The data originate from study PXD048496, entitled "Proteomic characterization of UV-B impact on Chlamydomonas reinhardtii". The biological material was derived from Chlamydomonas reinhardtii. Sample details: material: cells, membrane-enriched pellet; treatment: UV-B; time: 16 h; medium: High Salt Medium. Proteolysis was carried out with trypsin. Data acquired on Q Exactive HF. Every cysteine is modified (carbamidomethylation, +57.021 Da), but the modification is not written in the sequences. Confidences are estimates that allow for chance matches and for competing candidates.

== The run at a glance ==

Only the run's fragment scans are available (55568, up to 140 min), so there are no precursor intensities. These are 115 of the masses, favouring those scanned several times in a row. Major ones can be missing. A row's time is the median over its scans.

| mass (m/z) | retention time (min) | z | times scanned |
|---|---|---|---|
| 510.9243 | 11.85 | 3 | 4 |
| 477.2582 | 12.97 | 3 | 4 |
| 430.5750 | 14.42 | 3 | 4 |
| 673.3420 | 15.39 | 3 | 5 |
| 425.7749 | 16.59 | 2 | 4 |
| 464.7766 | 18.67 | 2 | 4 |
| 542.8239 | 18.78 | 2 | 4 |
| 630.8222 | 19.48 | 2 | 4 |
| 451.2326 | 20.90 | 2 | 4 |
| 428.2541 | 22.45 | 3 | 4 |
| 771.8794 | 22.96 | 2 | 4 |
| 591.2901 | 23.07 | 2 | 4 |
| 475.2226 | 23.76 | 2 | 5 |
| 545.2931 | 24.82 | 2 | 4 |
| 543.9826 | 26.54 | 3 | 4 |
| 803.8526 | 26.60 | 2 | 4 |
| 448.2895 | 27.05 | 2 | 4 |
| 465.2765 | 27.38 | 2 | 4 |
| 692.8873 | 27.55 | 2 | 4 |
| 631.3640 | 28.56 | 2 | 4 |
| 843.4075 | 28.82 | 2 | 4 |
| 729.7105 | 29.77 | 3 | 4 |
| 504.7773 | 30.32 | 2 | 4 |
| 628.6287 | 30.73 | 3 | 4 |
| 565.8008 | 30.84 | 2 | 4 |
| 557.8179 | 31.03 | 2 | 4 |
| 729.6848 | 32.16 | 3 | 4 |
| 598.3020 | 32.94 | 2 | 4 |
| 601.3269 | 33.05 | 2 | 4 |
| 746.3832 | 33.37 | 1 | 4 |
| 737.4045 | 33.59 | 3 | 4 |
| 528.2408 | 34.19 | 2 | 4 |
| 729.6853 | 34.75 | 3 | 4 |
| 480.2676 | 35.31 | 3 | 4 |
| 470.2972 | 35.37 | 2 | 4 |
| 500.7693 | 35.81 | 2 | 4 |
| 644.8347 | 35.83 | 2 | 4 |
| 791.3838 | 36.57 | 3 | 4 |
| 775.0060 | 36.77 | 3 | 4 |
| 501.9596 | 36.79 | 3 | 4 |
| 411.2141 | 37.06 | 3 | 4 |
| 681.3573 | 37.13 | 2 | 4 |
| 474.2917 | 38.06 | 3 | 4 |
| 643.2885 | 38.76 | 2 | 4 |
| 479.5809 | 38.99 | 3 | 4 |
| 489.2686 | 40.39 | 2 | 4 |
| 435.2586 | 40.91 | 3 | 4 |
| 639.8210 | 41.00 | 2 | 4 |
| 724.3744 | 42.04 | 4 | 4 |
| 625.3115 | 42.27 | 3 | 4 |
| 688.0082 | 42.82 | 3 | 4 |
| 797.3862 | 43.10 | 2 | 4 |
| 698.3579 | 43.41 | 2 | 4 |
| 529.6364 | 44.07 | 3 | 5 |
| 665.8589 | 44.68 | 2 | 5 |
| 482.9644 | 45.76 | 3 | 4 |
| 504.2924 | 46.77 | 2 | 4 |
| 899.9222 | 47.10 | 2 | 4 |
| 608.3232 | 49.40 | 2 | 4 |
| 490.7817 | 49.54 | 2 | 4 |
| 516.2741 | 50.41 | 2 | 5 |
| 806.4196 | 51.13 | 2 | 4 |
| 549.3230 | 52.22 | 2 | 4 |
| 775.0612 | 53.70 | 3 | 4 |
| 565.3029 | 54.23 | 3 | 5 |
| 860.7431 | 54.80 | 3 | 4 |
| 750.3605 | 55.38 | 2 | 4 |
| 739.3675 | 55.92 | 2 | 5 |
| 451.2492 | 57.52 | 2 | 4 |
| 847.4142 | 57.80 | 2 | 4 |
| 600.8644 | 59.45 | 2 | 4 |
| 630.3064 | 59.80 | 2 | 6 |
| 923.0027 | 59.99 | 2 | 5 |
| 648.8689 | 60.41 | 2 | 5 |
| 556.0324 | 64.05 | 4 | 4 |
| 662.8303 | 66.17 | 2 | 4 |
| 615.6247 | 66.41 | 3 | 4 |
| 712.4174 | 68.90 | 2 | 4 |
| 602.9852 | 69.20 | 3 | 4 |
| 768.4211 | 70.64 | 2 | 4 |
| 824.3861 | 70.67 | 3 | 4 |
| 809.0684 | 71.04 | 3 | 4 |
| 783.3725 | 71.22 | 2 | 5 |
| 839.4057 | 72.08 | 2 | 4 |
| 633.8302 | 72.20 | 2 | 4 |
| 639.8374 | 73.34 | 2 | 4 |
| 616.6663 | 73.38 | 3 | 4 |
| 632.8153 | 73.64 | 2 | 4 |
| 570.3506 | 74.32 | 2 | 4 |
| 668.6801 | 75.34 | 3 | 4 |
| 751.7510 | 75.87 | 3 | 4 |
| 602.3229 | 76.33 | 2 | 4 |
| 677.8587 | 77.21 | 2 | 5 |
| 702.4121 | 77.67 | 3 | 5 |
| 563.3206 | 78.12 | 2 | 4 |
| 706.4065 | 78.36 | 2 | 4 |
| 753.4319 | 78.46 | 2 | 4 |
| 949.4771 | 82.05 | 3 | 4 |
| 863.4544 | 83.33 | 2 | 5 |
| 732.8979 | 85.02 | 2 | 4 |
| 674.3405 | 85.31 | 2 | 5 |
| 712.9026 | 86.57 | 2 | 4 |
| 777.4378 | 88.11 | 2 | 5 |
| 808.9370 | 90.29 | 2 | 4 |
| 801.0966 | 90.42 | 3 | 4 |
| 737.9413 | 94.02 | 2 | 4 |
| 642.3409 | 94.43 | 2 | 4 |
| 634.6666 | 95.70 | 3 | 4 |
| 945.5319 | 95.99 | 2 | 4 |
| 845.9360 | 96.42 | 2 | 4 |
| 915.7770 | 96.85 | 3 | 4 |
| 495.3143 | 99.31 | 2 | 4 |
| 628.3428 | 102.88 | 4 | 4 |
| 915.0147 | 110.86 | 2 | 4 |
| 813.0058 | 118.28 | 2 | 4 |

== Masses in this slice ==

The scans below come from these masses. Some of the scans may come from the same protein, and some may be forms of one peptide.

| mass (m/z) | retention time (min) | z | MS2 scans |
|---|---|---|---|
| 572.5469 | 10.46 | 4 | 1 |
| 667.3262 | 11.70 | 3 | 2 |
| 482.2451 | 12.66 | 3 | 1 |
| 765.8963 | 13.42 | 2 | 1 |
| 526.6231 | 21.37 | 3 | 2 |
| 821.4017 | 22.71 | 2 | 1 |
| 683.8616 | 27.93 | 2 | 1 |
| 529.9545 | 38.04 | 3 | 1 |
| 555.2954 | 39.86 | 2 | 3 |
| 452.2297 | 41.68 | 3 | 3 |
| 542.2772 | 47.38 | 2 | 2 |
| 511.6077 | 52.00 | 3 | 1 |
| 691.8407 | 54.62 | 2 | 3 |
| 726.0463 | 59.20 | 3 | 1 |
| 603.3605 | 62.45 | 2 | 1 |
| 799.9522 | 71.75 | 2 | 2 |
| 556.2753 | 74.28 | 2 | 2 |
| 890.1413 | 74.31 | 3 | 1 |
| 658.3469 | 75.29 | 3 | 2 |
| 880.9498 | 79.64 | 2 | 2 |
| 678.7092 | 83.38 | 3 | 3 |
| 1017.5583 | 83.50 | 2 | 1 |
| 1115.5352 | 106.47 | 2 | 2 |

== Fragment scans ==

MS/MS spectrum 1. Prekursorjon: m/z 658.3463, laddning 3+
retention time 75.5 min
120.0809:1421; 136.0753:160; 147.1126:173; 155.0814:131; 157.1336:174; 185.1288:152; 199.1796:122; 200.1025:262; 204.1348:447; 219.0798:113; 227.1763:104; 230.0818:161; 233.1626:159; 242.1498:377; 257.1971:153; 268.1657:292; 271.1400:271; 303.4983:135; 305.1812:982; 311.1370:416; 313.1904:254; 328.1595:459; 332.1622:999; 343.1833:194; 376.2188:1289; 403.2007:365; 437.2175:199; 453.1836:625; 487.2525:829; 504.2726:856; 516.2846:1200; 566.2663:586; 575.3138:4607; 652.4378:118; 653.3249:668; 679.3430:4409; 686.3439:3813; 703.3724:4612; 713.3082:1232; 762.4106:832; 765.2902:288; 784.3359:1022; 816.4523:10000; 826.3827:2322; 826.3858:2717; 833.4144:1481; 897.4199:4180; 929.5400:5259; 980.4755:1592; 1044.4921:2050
Peptide call: LAM[Oxidation]IAYM[Oxidation]AFILQAQATGK (0.99)
Peak identities: 816.4523 is y8, 929.5400 is y9, 703.3724 is y7, 575.3138 is y6, 679.3430 is b6, 897.4199 is b8, 686.3439 is y7-NH3, 826.3827 is b7, 1044.4921 is b9, 120.0809 is Imm-F, 376.2188 is y4, 516.2846 is b5, 332.1622 is b3, 305.1812 is y3, 504.2726 is y5, 487.2525 is y5-NH3, 328.1595 is int. QAQ, 204.1348 is y2, 242.1498 is int. LQ, 403.2007 is int. AM[Oxidation]IA, 268.1657 is b3-CH4SO, 271.1400 is int. AQA, 200.1025 is int. QA, 343.1833 is y7-H2O++, 157.1336 is a2, 147.1126 is y1, 136.0753 is Imm-Y, 185.1288 is b2, 199.1796 is int. IL-CO, 219.0798 is int. AM[Oxidation], 227.1763 is int. IL

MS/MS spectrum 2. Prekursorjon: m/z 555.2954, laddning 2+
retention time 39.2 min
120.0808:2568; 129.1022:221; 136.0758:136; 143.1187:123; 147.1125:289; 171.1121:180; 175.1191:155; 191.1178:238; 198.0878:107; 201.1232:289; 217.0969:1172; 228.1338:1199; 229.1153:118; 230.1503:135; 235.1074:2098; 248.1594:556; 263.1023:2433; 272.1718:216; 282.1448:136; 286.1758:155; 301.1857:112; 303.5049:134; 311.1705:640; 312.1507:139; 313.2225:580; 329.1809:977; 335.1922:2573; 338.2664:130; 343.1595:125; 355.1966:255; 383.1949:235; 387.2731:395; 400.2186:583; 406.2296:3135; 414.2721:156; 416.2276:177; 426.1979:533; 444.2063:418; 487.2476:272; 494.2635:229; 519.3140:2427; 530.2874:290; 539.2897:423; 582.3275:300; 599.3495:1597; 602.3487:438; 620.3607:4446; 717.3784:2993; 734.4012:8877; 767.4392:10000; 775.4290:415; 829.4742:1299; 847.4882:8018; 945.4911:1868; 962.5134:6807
Peptide call: FDLNTLASTK (0.99)
Peak identities: 734.4012 is y7, 847.4882 is y8, 962.5134 is y9, 620.3607 is y6, 406.2296 is y4, 717.3784 is y7-NH3, 335.1922 is y3, 120.0808 is Imm-F, 263.1023 is b2, 519.3140 is y5, 235.1074 is a2, 945.4911 is y9-NH3, 829.4742 is y8-H2O, 228.1338 is int. LN, 329.1809 is int. LNT, 311.1705 is int. LNT-H2O, 400.2186 is int. NTLA, 248.1594 is y2, 602.3487 is y6-H2O, 444.2063 is int. DLNT, 147.1125 is y1, 129.1022 is y1-H2O, 286.1758 is int. TLA, 230.1503 is y2-H2O, 343.1595 is int. DLN

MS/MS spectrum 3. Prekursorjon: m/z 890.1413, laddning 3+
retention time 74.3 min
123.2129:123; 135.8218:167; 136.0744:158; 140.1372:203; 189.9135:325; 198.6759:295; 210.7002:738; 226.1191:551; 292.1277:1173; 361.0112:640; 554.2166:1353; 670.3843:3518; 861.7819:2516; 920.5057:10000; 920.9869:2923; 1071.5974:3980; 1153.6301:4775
Peptide call: YAGAPQLQPLEVIYSRPDPAEVVR (0.60); anything else (0.40)
Peak identities: 920.5057 is y16++, 1153.6301 is y20++, 670.3843 is y6, 292.1277 is b3, 226.1191 is int. PQ, 136.0744 is Imm-Y

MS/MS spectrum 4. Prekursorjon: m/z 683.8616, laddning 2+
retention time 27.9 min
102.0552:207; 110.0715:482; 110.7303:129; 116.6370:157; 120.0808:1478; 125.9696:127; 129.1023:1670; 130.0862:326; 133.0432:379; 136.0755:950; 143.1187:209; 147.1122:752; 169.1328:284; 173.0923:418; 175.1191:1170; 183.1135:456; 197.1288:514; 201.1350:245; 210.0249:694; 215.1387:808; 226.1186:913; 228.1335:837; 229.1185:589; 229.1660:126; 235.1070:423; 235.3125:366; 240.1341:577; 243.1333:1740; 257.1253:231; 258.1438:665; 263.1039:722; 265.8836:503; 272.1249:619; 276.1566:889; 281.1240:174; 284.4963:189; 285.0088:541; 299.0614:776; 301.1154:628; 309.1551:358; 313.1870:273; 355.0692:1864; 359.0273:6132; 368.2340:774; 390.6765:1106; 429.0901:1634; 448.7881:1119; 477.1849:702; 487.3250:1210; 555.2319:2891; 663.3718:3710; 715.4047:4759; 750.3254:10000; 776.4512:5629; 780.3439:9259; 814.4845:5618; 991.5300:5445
Against scan 2, this peptide measures about 257.13 Da heavier. Shared peaks include scan 2's b2 and y1. Moved by the same mass: that scan's y4 to 663.3718 (y6 here), y5 to 776.4512 (y7 here), y7 to 991.5300 (y9 here).
Peptide call: FDLNTLASTKEK (0.95)
Peak identities: 776.4512 is y7, 991.5300 is y9, 663.3718 is y6, 129.1023 is y1-H2O, 120.0808 is Imm-F, 276.1566 is y2, 147.1122 is y1, 263.1039 is b2, 258.1438 is y2-H2O, 235.1070 is a2, 130.0862 is y1-NH3, 102.0552 is Imm-E

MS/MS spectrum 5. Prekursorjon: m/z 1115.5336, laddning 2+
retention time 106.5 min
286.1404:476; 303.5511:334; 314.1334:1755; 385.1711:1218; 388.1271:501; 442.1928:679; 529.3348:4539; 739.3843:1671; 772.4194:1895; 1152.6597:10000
Peptide call: [Formyl]-GDLAGDYGWDPLGLGADPTALK (0.40); anything else (0.60)
Peak identities: 1152.6597 is y12, 529.3348 is y5, 772.4194 is y8, 314.1334 is b3, 385.1711 is b4, 442.1928 is b5, 286.1404 is a3

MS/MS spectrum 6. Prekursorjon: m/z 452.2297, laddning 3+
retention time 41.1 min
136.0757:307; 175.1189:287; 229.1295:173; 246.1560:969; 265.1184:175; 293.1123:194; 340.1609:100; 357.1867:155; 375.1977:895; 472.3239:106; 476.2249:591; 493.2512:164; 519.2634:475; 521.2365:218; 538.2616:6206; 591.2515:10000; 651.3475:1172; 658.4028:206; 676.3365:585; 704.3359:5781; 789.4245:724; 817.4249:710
Peptide call: DRGFDLIYEAR (0.99)
Peak identities: 591.2515 is b5, 538.2616 is y4, 704.3359 is b6, 651.3475 is y5, 246.1560 is y2, 375.1977 is y3, 789.4245 is a7, 817.4249 is b7, 476.2249 is b4, 676.3365 is a6, 136.0757 is Imm-Y, 175.1189 is y1, 521.2365 is y4-NH3, 293.1123 is int. YE, 265.1184 is int. YE-CO, 229.1295 is y2-NH3, 357.1867 is y3-H2O

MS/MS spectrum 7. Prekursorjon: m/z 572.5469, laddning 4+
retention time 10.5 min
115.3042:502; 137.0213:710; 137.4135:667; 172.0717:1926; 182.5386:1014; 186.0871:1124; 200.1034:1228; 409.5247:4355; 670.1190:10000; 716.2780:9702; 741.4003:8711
Peptide call: GGGAAGGAAEPRPSGGKPAAAAGGAAPR (0.60); anything else (0.40)
Peak identities: 741.4003 is y9, 172.0717 is b3, 200.1034 is int. GAA, 186.0871 is int. GGA

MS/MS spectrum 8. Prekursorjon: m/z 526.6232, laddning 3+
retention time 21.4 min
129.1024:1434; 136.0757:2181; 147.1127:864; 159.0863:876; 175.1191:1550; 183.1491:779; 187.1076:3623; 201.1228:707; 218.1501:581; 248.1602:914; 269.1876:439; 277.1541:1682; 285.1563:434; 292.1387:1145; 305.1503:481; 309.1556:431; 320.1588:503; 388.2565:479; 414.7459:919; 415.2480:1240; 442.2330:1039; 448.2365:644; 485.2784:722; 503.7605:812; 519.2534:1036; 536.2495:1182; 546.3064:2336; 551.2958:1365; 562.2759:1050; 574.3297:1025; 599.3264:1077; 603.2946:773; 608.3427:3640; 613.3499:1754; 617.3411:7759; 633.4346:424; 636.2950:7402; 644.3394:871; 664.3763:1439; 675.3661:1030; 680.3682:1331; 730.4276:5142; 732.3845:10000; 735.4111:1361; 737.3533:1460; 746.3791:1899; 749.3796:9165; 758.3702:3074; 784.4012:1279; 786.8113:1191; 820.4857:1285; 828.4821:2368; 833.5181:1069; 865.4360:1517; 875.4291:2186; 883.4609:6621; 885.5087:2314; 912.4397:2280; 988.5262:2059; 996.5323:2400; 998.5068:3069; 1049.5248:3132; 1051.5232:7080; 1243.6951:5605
Peptide call: IDSADKQLVGYAVAK (0.90)
Peak identities: 608.3427 is y6, 758.3702 is b7, 136.0757 is Imm-Y, 129.1024 is y1-H2O, 820.4857 is y8, 675.3661 is y13++, 147.1127 is y1, 201.1228 is a2, 218.1501 is y2, 388.2565 is y4

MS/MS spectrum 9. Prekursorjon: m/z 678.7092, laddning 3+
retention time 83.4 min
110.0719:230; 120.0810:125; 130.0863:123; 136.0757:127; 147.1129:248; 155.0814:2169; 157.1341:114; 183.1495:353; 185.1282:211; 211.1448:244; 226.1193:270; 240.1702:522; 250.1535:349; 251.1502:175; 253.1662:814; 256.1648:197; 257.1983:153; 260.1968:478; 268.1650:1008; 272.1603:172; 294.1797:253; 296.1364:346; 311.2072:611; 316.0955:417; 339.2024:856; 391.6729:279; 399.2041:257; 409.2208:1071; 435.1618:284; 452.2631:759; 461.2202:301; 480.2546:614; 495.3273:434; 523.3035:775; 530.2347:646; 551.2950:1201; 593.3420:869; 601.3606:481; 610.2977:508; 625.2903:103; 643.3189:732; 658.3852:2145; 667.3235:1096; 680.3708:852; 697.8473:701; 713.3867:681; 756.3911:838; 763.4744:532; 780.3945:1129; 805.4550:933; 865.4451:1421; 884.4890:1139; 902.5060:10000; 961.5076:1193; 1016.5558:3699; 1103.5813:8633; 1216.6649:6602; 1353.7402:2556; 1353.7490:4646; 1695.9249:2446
Peptide call: GPLAALSAHLSNPFGNNILK (0.99)
Peak identities: 902.5060 is y8, 1103.5813 is y10, 1216.6649 is y11, 1016.5558 is y9, 1353.7402 is y12, 1695.9249 is y16, 155.0814 is b2, 658.3852 is y6, 409.2208 is int. LSAH, 268.1650 is b3, 805.4550 is y7, 339.2024 is b4, 756.3911 is y14++, 643.3189 is int. PFGNNI, 530.2347 is int. PFGNN, 311.2072 is a4, 240.1702 is a3, 601.3606 is y5, 260.1968 is y2, 183.1495 is int. PL-CO, 250.1535 is b3-H2O, 296.1364 is int. SAH, 147.1129 is y1, 211.1448 is int. PL, 110.0719 is Imm-H, 185.1282 is int. LA, 256.1648 is int. LAA, 251.1502 is int. HL, 272.1603 is int. ALS, 120.0810 is Imm-F, 130.0863 is y1-NH3, 157.1341 is int. LA-CO

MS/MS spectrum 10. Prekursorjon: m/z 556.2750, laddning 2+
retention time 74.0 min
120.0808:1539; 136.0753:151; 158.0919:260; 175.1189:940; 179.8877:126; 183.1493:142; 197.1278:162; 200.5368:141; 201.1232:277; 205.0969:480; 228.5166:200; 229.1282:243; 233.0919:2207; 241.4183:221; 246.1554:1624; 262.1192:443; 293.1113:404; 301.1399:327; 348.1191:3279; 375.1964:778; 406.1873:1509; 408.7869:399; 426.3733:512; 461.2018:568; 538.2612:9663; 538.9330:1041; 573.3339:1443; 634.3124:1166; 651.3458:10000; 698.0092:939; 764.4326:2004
Against scan 6, the neutral mass is about 243.13 Da lighter. Shared peaks include that scan's y1, y2, y3, y4 and y5. Moved by the same mass: that scan's b4 to 233.0919 (b2 here), b5 to 348.1191 (b3 here), b6 to 461.2018 (b4 here).
Peptide call: [Formyl]-GFDLIYEAR (0.90)
Peak identities: 651.3458 is y5, 538.2612 is y4, 348.1191 is b3, 233.0919 is b2, 764.4326 is y6, 246.1554 is y2, 120.0808 is Imm-F, 175.1189 is y1, 375.1964 is y3, 461.2018 is b4, 205.0969 is a2, 293.1113 is int. YE, 158.0919 is y1-NH3, 229.1282 is y2-NH3, 136.0753 is Imm-Y

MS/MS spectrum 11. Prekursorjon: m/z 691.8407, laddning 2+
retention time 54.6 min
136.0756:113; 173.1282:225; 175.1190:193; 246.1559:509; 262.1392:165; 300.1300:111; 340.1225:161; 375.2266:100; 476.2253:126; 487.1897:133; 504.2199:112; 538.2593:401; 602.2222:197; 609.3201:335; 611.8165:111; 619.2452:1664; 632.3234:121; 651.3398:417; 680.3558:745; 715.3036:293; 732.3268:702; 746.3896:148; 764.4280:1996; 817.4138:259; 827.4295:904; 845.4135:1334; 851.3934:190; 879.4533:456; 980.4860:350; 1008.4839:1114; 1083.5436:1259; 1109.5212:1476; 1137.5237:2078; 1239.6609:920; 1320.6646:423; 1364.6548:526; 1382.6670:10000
Compared with scan 6, this peptide measures about 28.00 Da heavier. The peaks in common include that scan's y1, y2, y4 and y5. Shifted by that mass: that scan's b4 to 504.2199, b5 to 619.2452, b6 to 732.3268, b7 to 845.4135.
Peptide call: [Formyl]-DRGFDLIYEAR (0.85); anything else (0.15)
Peak identities: 1382.6670 is p, 1137.5237 is b9, 764.4280 is y6, 619.2452 is b5, 1109.5212 is a9, 845.4135 is b7, 1083.5436 is y9, 1008.4839 is b8, 1239.6609 is y10, 732.3268 is b6, 246.1559 is y2, 879.4533 is y7, 651.3398 is y5, 538.2593 is y4, 980.4860 is a8, 715.3036 is b6-NH3, 817.4138 is a7, 602.2222 is b5-NH3, 175.1190 is y1, 340.1225 is b3-NH3, 487.1897 is b4-NH3, 476.2253 is a4, 136.0756 is Imm-Y, 504.2199 is b4, 300.1300 is b2, 611.8165 is y10-NH3++

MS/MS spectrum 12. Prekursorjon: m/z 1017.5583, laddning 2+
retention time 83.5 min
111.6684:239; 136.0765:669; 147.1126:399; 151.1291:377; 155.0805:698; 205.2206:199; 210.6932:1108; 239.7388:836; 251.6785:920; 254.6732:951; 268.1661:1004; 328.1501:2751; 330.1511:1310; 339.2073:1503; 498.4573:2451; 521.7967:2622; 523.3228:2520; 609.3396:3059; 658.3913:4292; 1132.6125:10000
Same neutral mass as scan 9, in a different charge state and at about the same time. Shared peaks include scan 9's b2, b3, b4, y1 and y6.
Peptide call: GPLAALSAHLSNPFGNNILK (0.90)
Peak identities: 1132.6125 is b12, 658.3913 is y6, 523.3228 is b6, 339.2073 is b4, 268.1661 is b3, 155.0805 is b2, 147.1126 is y1

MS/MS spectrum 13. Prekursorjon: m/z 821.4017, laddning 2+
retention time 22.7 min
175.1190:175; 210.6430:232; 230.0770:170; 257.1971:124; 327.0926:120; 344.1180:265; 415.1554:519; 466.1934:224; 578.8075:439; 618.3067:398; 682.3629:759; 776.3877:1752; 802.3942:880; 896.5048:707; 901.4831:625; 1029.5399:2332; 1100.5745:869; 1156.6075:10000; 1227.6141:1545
Peptide call: DNNAAPYTLHQLER (0.99)
Peak identities: 1156.6075 is y9, 682.3629 is y5, 415.1554 is b4, 578.8075 is y9++, 344.1180 is b3, 175.1190 is y1, 230.0770 is b2, 327.0926 is b3-NH3

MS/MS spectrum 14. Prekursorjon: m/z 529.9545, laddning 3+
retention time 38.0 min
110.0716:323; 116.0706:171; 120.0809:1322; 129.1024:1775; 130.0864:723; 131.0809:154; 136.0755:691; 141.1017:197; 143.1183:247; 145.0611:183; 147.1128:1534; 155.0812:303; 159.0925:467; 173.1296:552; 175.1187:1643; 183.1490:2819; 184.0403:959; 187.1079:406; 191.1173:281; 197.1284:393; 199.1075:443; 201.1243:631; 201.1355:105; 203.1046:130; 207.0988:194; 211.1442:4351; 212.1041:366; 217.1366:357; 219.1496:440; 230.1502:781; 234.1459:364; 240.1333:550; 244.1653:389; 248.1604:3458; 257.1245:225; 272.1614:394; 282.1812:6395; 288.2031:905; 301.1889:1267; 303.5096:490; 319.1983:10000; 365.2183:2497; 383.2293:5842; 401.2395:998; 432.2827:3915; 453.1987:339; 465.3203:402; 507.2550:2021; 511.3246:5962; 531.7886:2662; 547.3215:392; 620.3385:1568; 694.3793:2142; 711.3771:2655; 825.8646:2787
Peptide call: SLRPEQVSALWSSK (0.90)
Peak identities: 711.3771 is b6, 694.3793 is y12++, 507.2550 is y4, 129.1024 is y1-H2O, 620.3385 is y5, 147.1128 is y1, 130.0864 is y1-NH3, 201.1243 is b2, 173.1296 is a2, 159.0925 is Imm-W, 234.1459 is y2

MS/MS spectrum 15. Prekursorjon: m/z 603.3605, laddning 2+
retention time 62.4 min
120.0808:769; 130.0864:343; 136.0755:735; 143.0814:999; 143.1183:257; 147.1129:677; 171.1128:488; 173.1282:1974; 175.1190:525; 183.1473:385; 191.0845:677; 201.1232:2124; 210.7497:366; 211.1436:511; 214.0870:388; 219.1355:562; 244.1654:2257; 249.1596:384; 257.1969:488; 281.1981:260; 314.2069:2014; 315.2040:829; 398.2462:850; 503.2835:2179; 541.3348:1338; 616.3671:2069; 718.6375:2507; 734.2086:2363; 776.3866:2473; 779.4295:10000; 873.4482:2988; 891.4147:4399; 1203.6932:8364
Peptide call: SLLLYLSTAPK (0.99)
Peak identities: 779.4295 is y7, 244.1654 is y2, 503.2835 is y5, 201.1232 is b2, 616.3671 is y6, 314.2069 is b3, 173.1282 is a2, 315.2040 is y3, 136.0755 is Imm-Y, 147.1129 is y1, 130.0864 is y1-NH3

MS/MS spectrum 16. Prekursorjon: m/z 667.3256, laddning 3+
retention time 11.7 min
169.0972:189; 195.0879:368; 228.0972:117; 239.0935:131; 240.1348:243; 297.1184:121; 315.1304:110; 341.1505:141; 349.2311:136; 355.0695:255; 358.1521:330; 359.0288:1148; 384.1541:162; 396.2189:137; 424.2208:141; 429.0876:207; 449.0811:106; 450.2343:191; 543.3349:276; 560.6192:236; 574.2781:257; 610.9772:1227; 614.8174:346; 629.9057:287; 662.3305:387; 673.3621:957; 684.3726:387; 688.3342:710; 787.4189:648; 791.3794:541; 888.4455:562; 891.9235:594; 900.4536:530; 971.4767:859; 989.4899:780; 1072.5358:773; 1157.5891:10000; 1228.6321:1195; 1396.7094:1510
Peptide call: ASSSSPSPAAPATTVTHTSSR (0.90)
Peak identities: 1157.5891 is y11, 1396.7094 is y14, 1228.6321 is y12, 971.4767 is y9-H2O, 989.4899 is y9, 688.3342 is y6, 787.4189 is y7, 888.4455 is y8, 614.8174 is y12++, 240.1348 is int. PAA, 450.2343 is y4, 169.0972 is int. PA, 424.2208 is int. PSPAA, 228.0972 is b3-H2O, 315.1304 is b4-H2O

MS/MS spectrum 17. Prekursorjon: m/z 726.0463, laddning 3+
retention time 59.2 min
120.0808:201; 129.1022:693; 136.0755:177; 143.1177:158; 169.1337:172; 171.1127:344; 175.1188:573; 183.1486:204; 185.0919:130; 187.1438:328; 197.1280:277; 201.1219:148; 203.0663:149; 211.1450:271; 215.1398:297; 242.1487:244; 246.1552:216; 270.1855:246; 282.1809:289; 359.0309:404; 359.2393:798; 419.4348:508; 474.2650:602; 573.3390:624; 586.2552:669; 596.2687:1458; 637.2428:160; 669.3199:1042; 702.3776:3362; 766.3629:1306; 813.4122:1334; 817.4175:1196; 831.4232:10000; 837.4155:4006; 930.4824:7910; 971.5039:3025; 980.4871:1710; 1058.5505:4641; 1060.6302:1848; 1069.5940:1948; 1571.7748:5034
Peptide call: AVAPSN[Deamidated]GAPAPLAQVEEVDIAR (0.90)
Peak identities: 831.4232 is y7, 930.4824 is y8, 1058.5505 is y9, 837.4155 is b10, 702.3776 is y6, 813.4122 is y7-H2O, 766.3629 is b9, 669.3199 is b8, 359.2393 is y3, 573.3390 is y5, 474.2650 is y4, 175.1188 is y1, 171.1127 is b2, 282.1809 is int. APL, 211.1450 is int. PL, 242.1487 is b3, 246.1552 is y2, 183.1486 is int. PL-CO, 143.1177 is a2, 203.0663 is int. SN[Deamidated], 185.0919 is int. PS

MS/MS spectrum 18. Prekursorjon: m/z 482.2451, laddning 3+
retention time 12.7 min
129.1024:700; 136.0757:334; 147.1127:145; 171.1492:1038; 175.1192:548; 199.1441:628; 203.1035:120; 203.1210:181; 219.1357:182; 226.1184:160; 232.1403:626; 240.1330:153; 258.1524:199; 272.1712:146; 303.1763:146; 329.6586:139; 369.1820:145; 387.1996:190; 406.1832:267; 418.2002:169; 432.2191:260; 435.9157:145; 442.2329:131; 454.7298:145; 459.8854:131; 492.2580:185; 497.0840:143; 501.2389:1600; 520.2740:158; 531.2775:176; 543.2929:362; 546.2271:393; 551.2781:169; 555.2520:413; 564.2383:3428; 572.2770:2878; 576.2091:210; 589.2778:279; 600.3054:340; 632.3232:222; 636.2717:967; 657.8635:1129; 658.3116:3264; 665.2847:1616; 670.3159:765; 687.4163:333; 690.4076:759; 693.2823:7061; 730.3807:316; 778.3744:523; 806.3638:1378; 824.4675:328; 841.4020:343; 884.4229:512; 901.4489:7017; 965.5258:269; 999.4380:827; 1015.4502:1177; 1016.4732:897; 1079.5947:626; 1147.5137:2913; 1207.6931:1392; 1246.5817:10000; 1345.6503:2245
Peptide call: VVVMDSRPEAEGR (0.99)
Peak identities: 1246.5817 is y11, 901.4489 is y8, 658.3116 is y6, 1147.5137 is y10, 1345.6503 is y12, 171.1492 is a2, 1016.4732 is y9, 999.4380 is y9-NH3, 199.1441 is b2, 232.1403 is y2, 175.1192 is y1, 884.4229 is y8-NH3, 432.2191 is y4, 329.6586 is y6++
Probably mixed in: ERYDEIANEM[Oxidation]R, 3+, precursor 481.22. Ions: 564.2383 is b4, 636.2717 is y5, 693.2823 is b5, 806.3638 is b6

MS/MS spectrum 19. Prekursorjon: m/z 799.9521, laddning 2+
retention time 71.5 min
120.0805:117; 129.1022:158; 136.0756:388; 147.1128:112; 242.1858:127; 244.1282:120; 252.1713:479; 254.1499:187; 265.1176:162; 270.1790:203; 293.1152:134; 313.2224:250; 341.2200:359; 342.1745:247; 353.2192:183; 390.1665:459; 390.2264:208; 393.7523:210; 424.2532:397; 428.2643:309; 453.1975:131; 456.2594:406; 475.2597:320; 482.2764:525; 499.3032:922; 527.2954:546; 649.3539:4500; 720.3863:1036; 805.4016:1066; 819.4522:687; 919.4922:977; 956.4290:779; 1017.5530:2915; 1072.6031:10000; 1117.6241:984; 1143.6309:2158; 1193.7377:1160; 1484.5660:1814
Peptide call: K[Formyl]LWAPGVVAPEYLK (0.50); [Formyl]-KLWAPGVVAPEYLK (0.35); anything else (0.15)
The doubt is over which residue is modified.
Peak identities for the first candidate: 1072.6031 is y10, 649.3539 is y5, 1143.6309 is y11, 720.3863 is y6, 499.3032 is a4, 819.4522 is y7, 527.2954 is b4, 252.1713 is b2-H2O, 390.1665 is int. PEY, 456.2594 is b3, 424.2532 is int. PGVVA, 136.0756 is Imm-Y, 428.2643 is a3, 270.1790 is b2, 254.1499 is int. PGV, 353.2192 is int. PGVV, 129.1022 is a1, 242.1858 is a2, 147.1128 is y1

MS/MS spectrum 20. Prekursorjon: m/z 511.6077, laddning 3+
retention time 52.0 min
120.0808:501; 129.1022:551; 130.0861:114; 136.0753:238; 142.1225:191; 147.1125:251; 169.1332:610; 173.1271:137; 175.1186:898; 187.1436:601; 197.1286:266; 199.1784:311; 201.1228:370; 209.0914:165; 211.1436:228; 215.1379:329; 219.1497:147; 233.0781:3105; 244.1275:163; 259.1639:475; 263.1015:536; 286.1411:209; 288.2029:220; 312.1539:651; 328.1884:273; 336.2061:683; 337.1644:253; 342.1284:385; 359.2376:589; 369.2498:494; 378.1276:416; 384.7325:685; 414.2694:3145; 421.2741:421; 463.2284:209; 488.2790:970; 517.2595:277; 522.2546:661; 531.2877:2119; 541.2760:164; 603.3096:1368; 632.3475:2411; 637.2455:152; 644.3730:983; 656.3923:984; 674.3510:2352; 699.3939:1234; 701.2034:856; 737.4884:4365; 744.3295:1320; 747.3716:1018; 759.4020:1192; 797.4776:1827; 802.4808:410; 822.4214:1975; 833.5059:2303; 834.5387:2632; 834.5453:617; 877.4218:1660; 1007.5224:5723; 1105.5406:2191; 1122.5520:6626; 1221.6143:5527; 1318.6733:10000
Peptide call: LTPVDLFDDRSVR (0.99)
Peak identities: 1318.6733 is y11, 1122.5520 is y9, 1007.5224 is y8, 1221.6143 is y10, 632.3475 is y5, 877.4218 is y7-NH3, 747.3716 is y6, 175.1186 is y1, 312.1539 is int. PVD, 187.1436 is a2, 263.1015 is int. FD, 120.0808 is Imm-F, 259.1639 is y4++, 378.1276 is int. FDD, 215.1379 is b2, 328.1884 is int. VDL, 197.1286 is b2-H2O

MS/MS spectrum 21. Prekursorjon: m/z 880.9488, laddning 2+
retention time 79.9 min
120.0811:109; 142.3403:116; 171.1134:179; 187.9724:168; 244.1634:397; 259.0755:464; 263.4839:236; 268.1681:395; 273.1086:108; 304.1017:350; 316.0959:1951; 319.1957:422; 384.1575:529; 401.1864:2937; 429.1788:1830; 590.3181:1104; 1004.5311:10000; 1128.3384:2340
Peptide call: [Gln->pyro-Glu]-QM[Oxidation]GLQSLPVAFGVDTAK (0.90)
Peak identities: 1004.5311 is y10, 401.1864 is a4, 316.0959 is b3, 429.1788 is b4, 590.3181 is y6, 259.0755 is b2, 319.1957 is y3, 171.1134 is int. GL, 120.0811 is Imm-F

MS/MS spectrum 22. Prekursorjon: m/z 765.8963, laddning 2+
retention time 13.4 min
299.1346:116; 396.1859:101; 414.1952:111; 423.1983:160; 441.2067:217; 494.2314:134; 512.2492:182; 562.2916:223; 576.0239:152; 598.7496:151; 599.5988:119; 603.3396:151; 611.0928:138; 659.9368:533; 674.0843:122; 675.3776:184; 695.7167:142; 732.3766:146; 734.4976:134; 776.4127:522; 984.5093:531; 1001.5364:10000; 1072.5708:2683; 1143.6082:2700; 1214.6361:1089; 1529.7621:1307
Peptide call: GSTAAAAPQTLTASGAR (0.90)
Peak identities: 1001.5364 is y10, 1143.6082 is y12, 1072.5708 is y11, 1214.6361 is y13, 984.5093 is y10-NH3, 776.4127 is y8, 562.2916 is y6, 441.2067 is b6-H2O, 675.3776 is y7, 512.2492 is b7-H2O, 299.1346 is b4-H2O

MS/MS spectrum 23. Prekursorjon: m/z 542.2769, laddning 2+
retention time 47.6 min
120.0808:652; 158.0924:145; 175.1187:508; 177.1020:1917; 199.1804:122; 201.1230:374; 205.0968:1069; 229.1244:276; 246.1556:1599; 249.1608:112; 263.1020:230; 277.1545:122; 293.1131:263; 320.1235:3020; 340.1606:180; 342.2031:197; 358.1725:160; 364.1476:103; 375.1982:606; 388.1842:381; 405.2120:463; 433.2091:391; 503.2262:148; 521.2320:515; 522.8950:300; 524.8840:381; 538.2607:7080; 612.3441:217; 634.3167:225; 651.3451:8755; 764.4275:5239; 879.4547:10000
Against scan 10, the neutral mass is about 28.00 Da lighter. Shared peaks include scan 10's y1, y2, y3, y4, y5 and y6. Moved by the same mass: that scan's b2 to 205.0968, b3 to 320.1235, b4 to 433.2091.
Peptide call: GFDLIYEAR (0.99)
Peak identities: 879.4547 is y7, 651.3451 is y5, 538.2607 is y4, 764.4275 is y6, 320.1235 is b3, 177.1020 is a2, 246.1556 is y2, 205.0968 is b2, 120.0808 is Imm-F, 375.1982 is y3, 521.2320 is y4-NH3, 175.1187 is y1, 405.2120 is a4, 433.2091 is b4, 293.1131 is int. YE, 263.1020 is int. FD, 634.3167 is y5-NH3, 342.2031 is int. DLI, 358.1725 is y3-NH3, 158.0924 is y1-NH3, 277.1545 is int. IY, 249.1608 is int. IY-CO, 364.1476 is int. YEA

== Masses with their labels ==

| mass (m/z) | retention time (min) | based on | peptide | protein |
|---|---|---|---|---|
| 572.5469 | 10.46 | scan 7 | GGGAAGGAAEPRPSGGKPAAAAGGAAPR (uncertain) | Translation initiation factor eIF2B subunit delta (A0A2K3D5N4), if the peptide is right |
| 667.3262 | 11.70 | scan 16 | ASSSSPSPAAPATTVTHTSSR | Photolyase/cryptochrome alpha/beta domain-containing protein (A0A2K3D0R8) |
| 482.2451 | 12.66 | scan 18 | VVVMDSRPEAEGR | Translation initiation factor eIF2B subunit delta (A0A2K3D5N4) |
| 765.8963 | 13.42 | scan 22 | GSTAAAAPQTLTASGAR | RRM domain-containing protein (A0A2K3E1R0) |
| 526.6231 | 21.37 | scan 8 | IDSADKQLVGYAVAK | Translation initiation factor eIF2B subunit delta (A0A2K3D5N4) |
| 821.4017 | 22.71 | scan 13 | DNNAAPYTLHQLER | LciC |
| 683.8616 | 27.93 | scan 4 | FDLNTLASTKEK | PSBQ |
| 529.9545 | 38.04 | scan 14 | SLRPEQVSALWSSK | MIF4G domain-containing protein (A0A2K3D496) |
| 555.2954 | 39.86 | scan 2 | FDLNTLASTK | PSBQ |
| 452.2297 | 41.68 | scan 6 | DRGFDLIYEAR | PSBQ |
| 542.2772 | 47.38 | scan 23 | GFDLIYEAR | PSBQ |
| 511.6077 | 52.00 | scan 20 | LTPVDLFDDRSVR | PSBQ |
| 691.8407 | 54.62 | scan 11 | [Formyl]-DRGFDLIYEAR | PSBQ |
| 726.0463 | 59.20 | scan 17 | AVAPSN[Deamidated]GAPAPLAQVEEVDIAR | LciC |
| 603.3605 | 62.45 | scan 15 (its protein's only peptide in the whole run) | SLLLYLSTAPK | ND2 (rests on one peptide) |
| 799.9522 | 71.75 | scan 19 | K[Formyl]LWAPGVVAPEYLK (site uncertain) | LhcI-3 |
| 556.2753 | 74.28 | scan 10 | [Formyl]-GFDLIYEAR | PSBQ |
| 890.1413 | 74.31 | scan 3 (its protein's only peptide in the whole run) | YAGAPQLQPLEVIYSRPDPAEVVR (uncertain) | Small ribosomal subunit protein uS9c (A0A2K3E2Q3), if the peptide is right (rests on one peptide) |
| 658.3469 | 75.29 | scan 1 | LAM[Oxidation]IAYM[Oxidation]AFILQAQATGK | LhcI-3 |
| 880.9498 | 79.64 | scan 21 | [Gln->pyro-Glu]-QM[Oxidation]GLQSLPVAFGVDTAK | Uncharacterized protein (A8JFJ1) |
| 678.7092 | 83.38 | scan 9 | GPLAALSAHLSNPFGNNILK | LhcI-3 |
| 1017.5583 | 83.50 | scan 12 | GPLAALSAHLSNPFGNNILK | LhcI-3 |
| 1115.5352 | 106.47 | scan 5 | [Formyl]-GDLAGDYGWDPLGLGADPTALK (only a guess) | LhcI-3, if the peptide is right |

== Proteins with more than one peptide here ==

- Scans 1, 9, 12 and 19: 3 peptides of Chlorophyll a-b binding protein, chloroplastic (LhcI-3, Q75VY8). These scans cover residues 33-46 and 192-229 of its 257 residues. Scan 5 may belong here too.
- Scans 2, 4, 6, 10, 11, 20 and 23: 5 peptides of Oxygen-evolving enhancer protein 3, chloroplastic (PSBQ, P12852). These scans cover residues 52-75 and 137-148 of its 199 residues.
- Scans 8 and 18: 2 peptides of Translation initiation factor eIF2B subunit delta (CHLRE_12g558650v5, A0A2K3D5N4). These scans cover residues 470-484 and 517-529 of its 691 residues. Scan 7 may belong here too.
- Scans 13 and 17: 2 peptides of Low-CO2 inducible protein LCIC (LciC, Q75NZ1). These scans cover residues 51-72 and 414-427 of its 443 residues.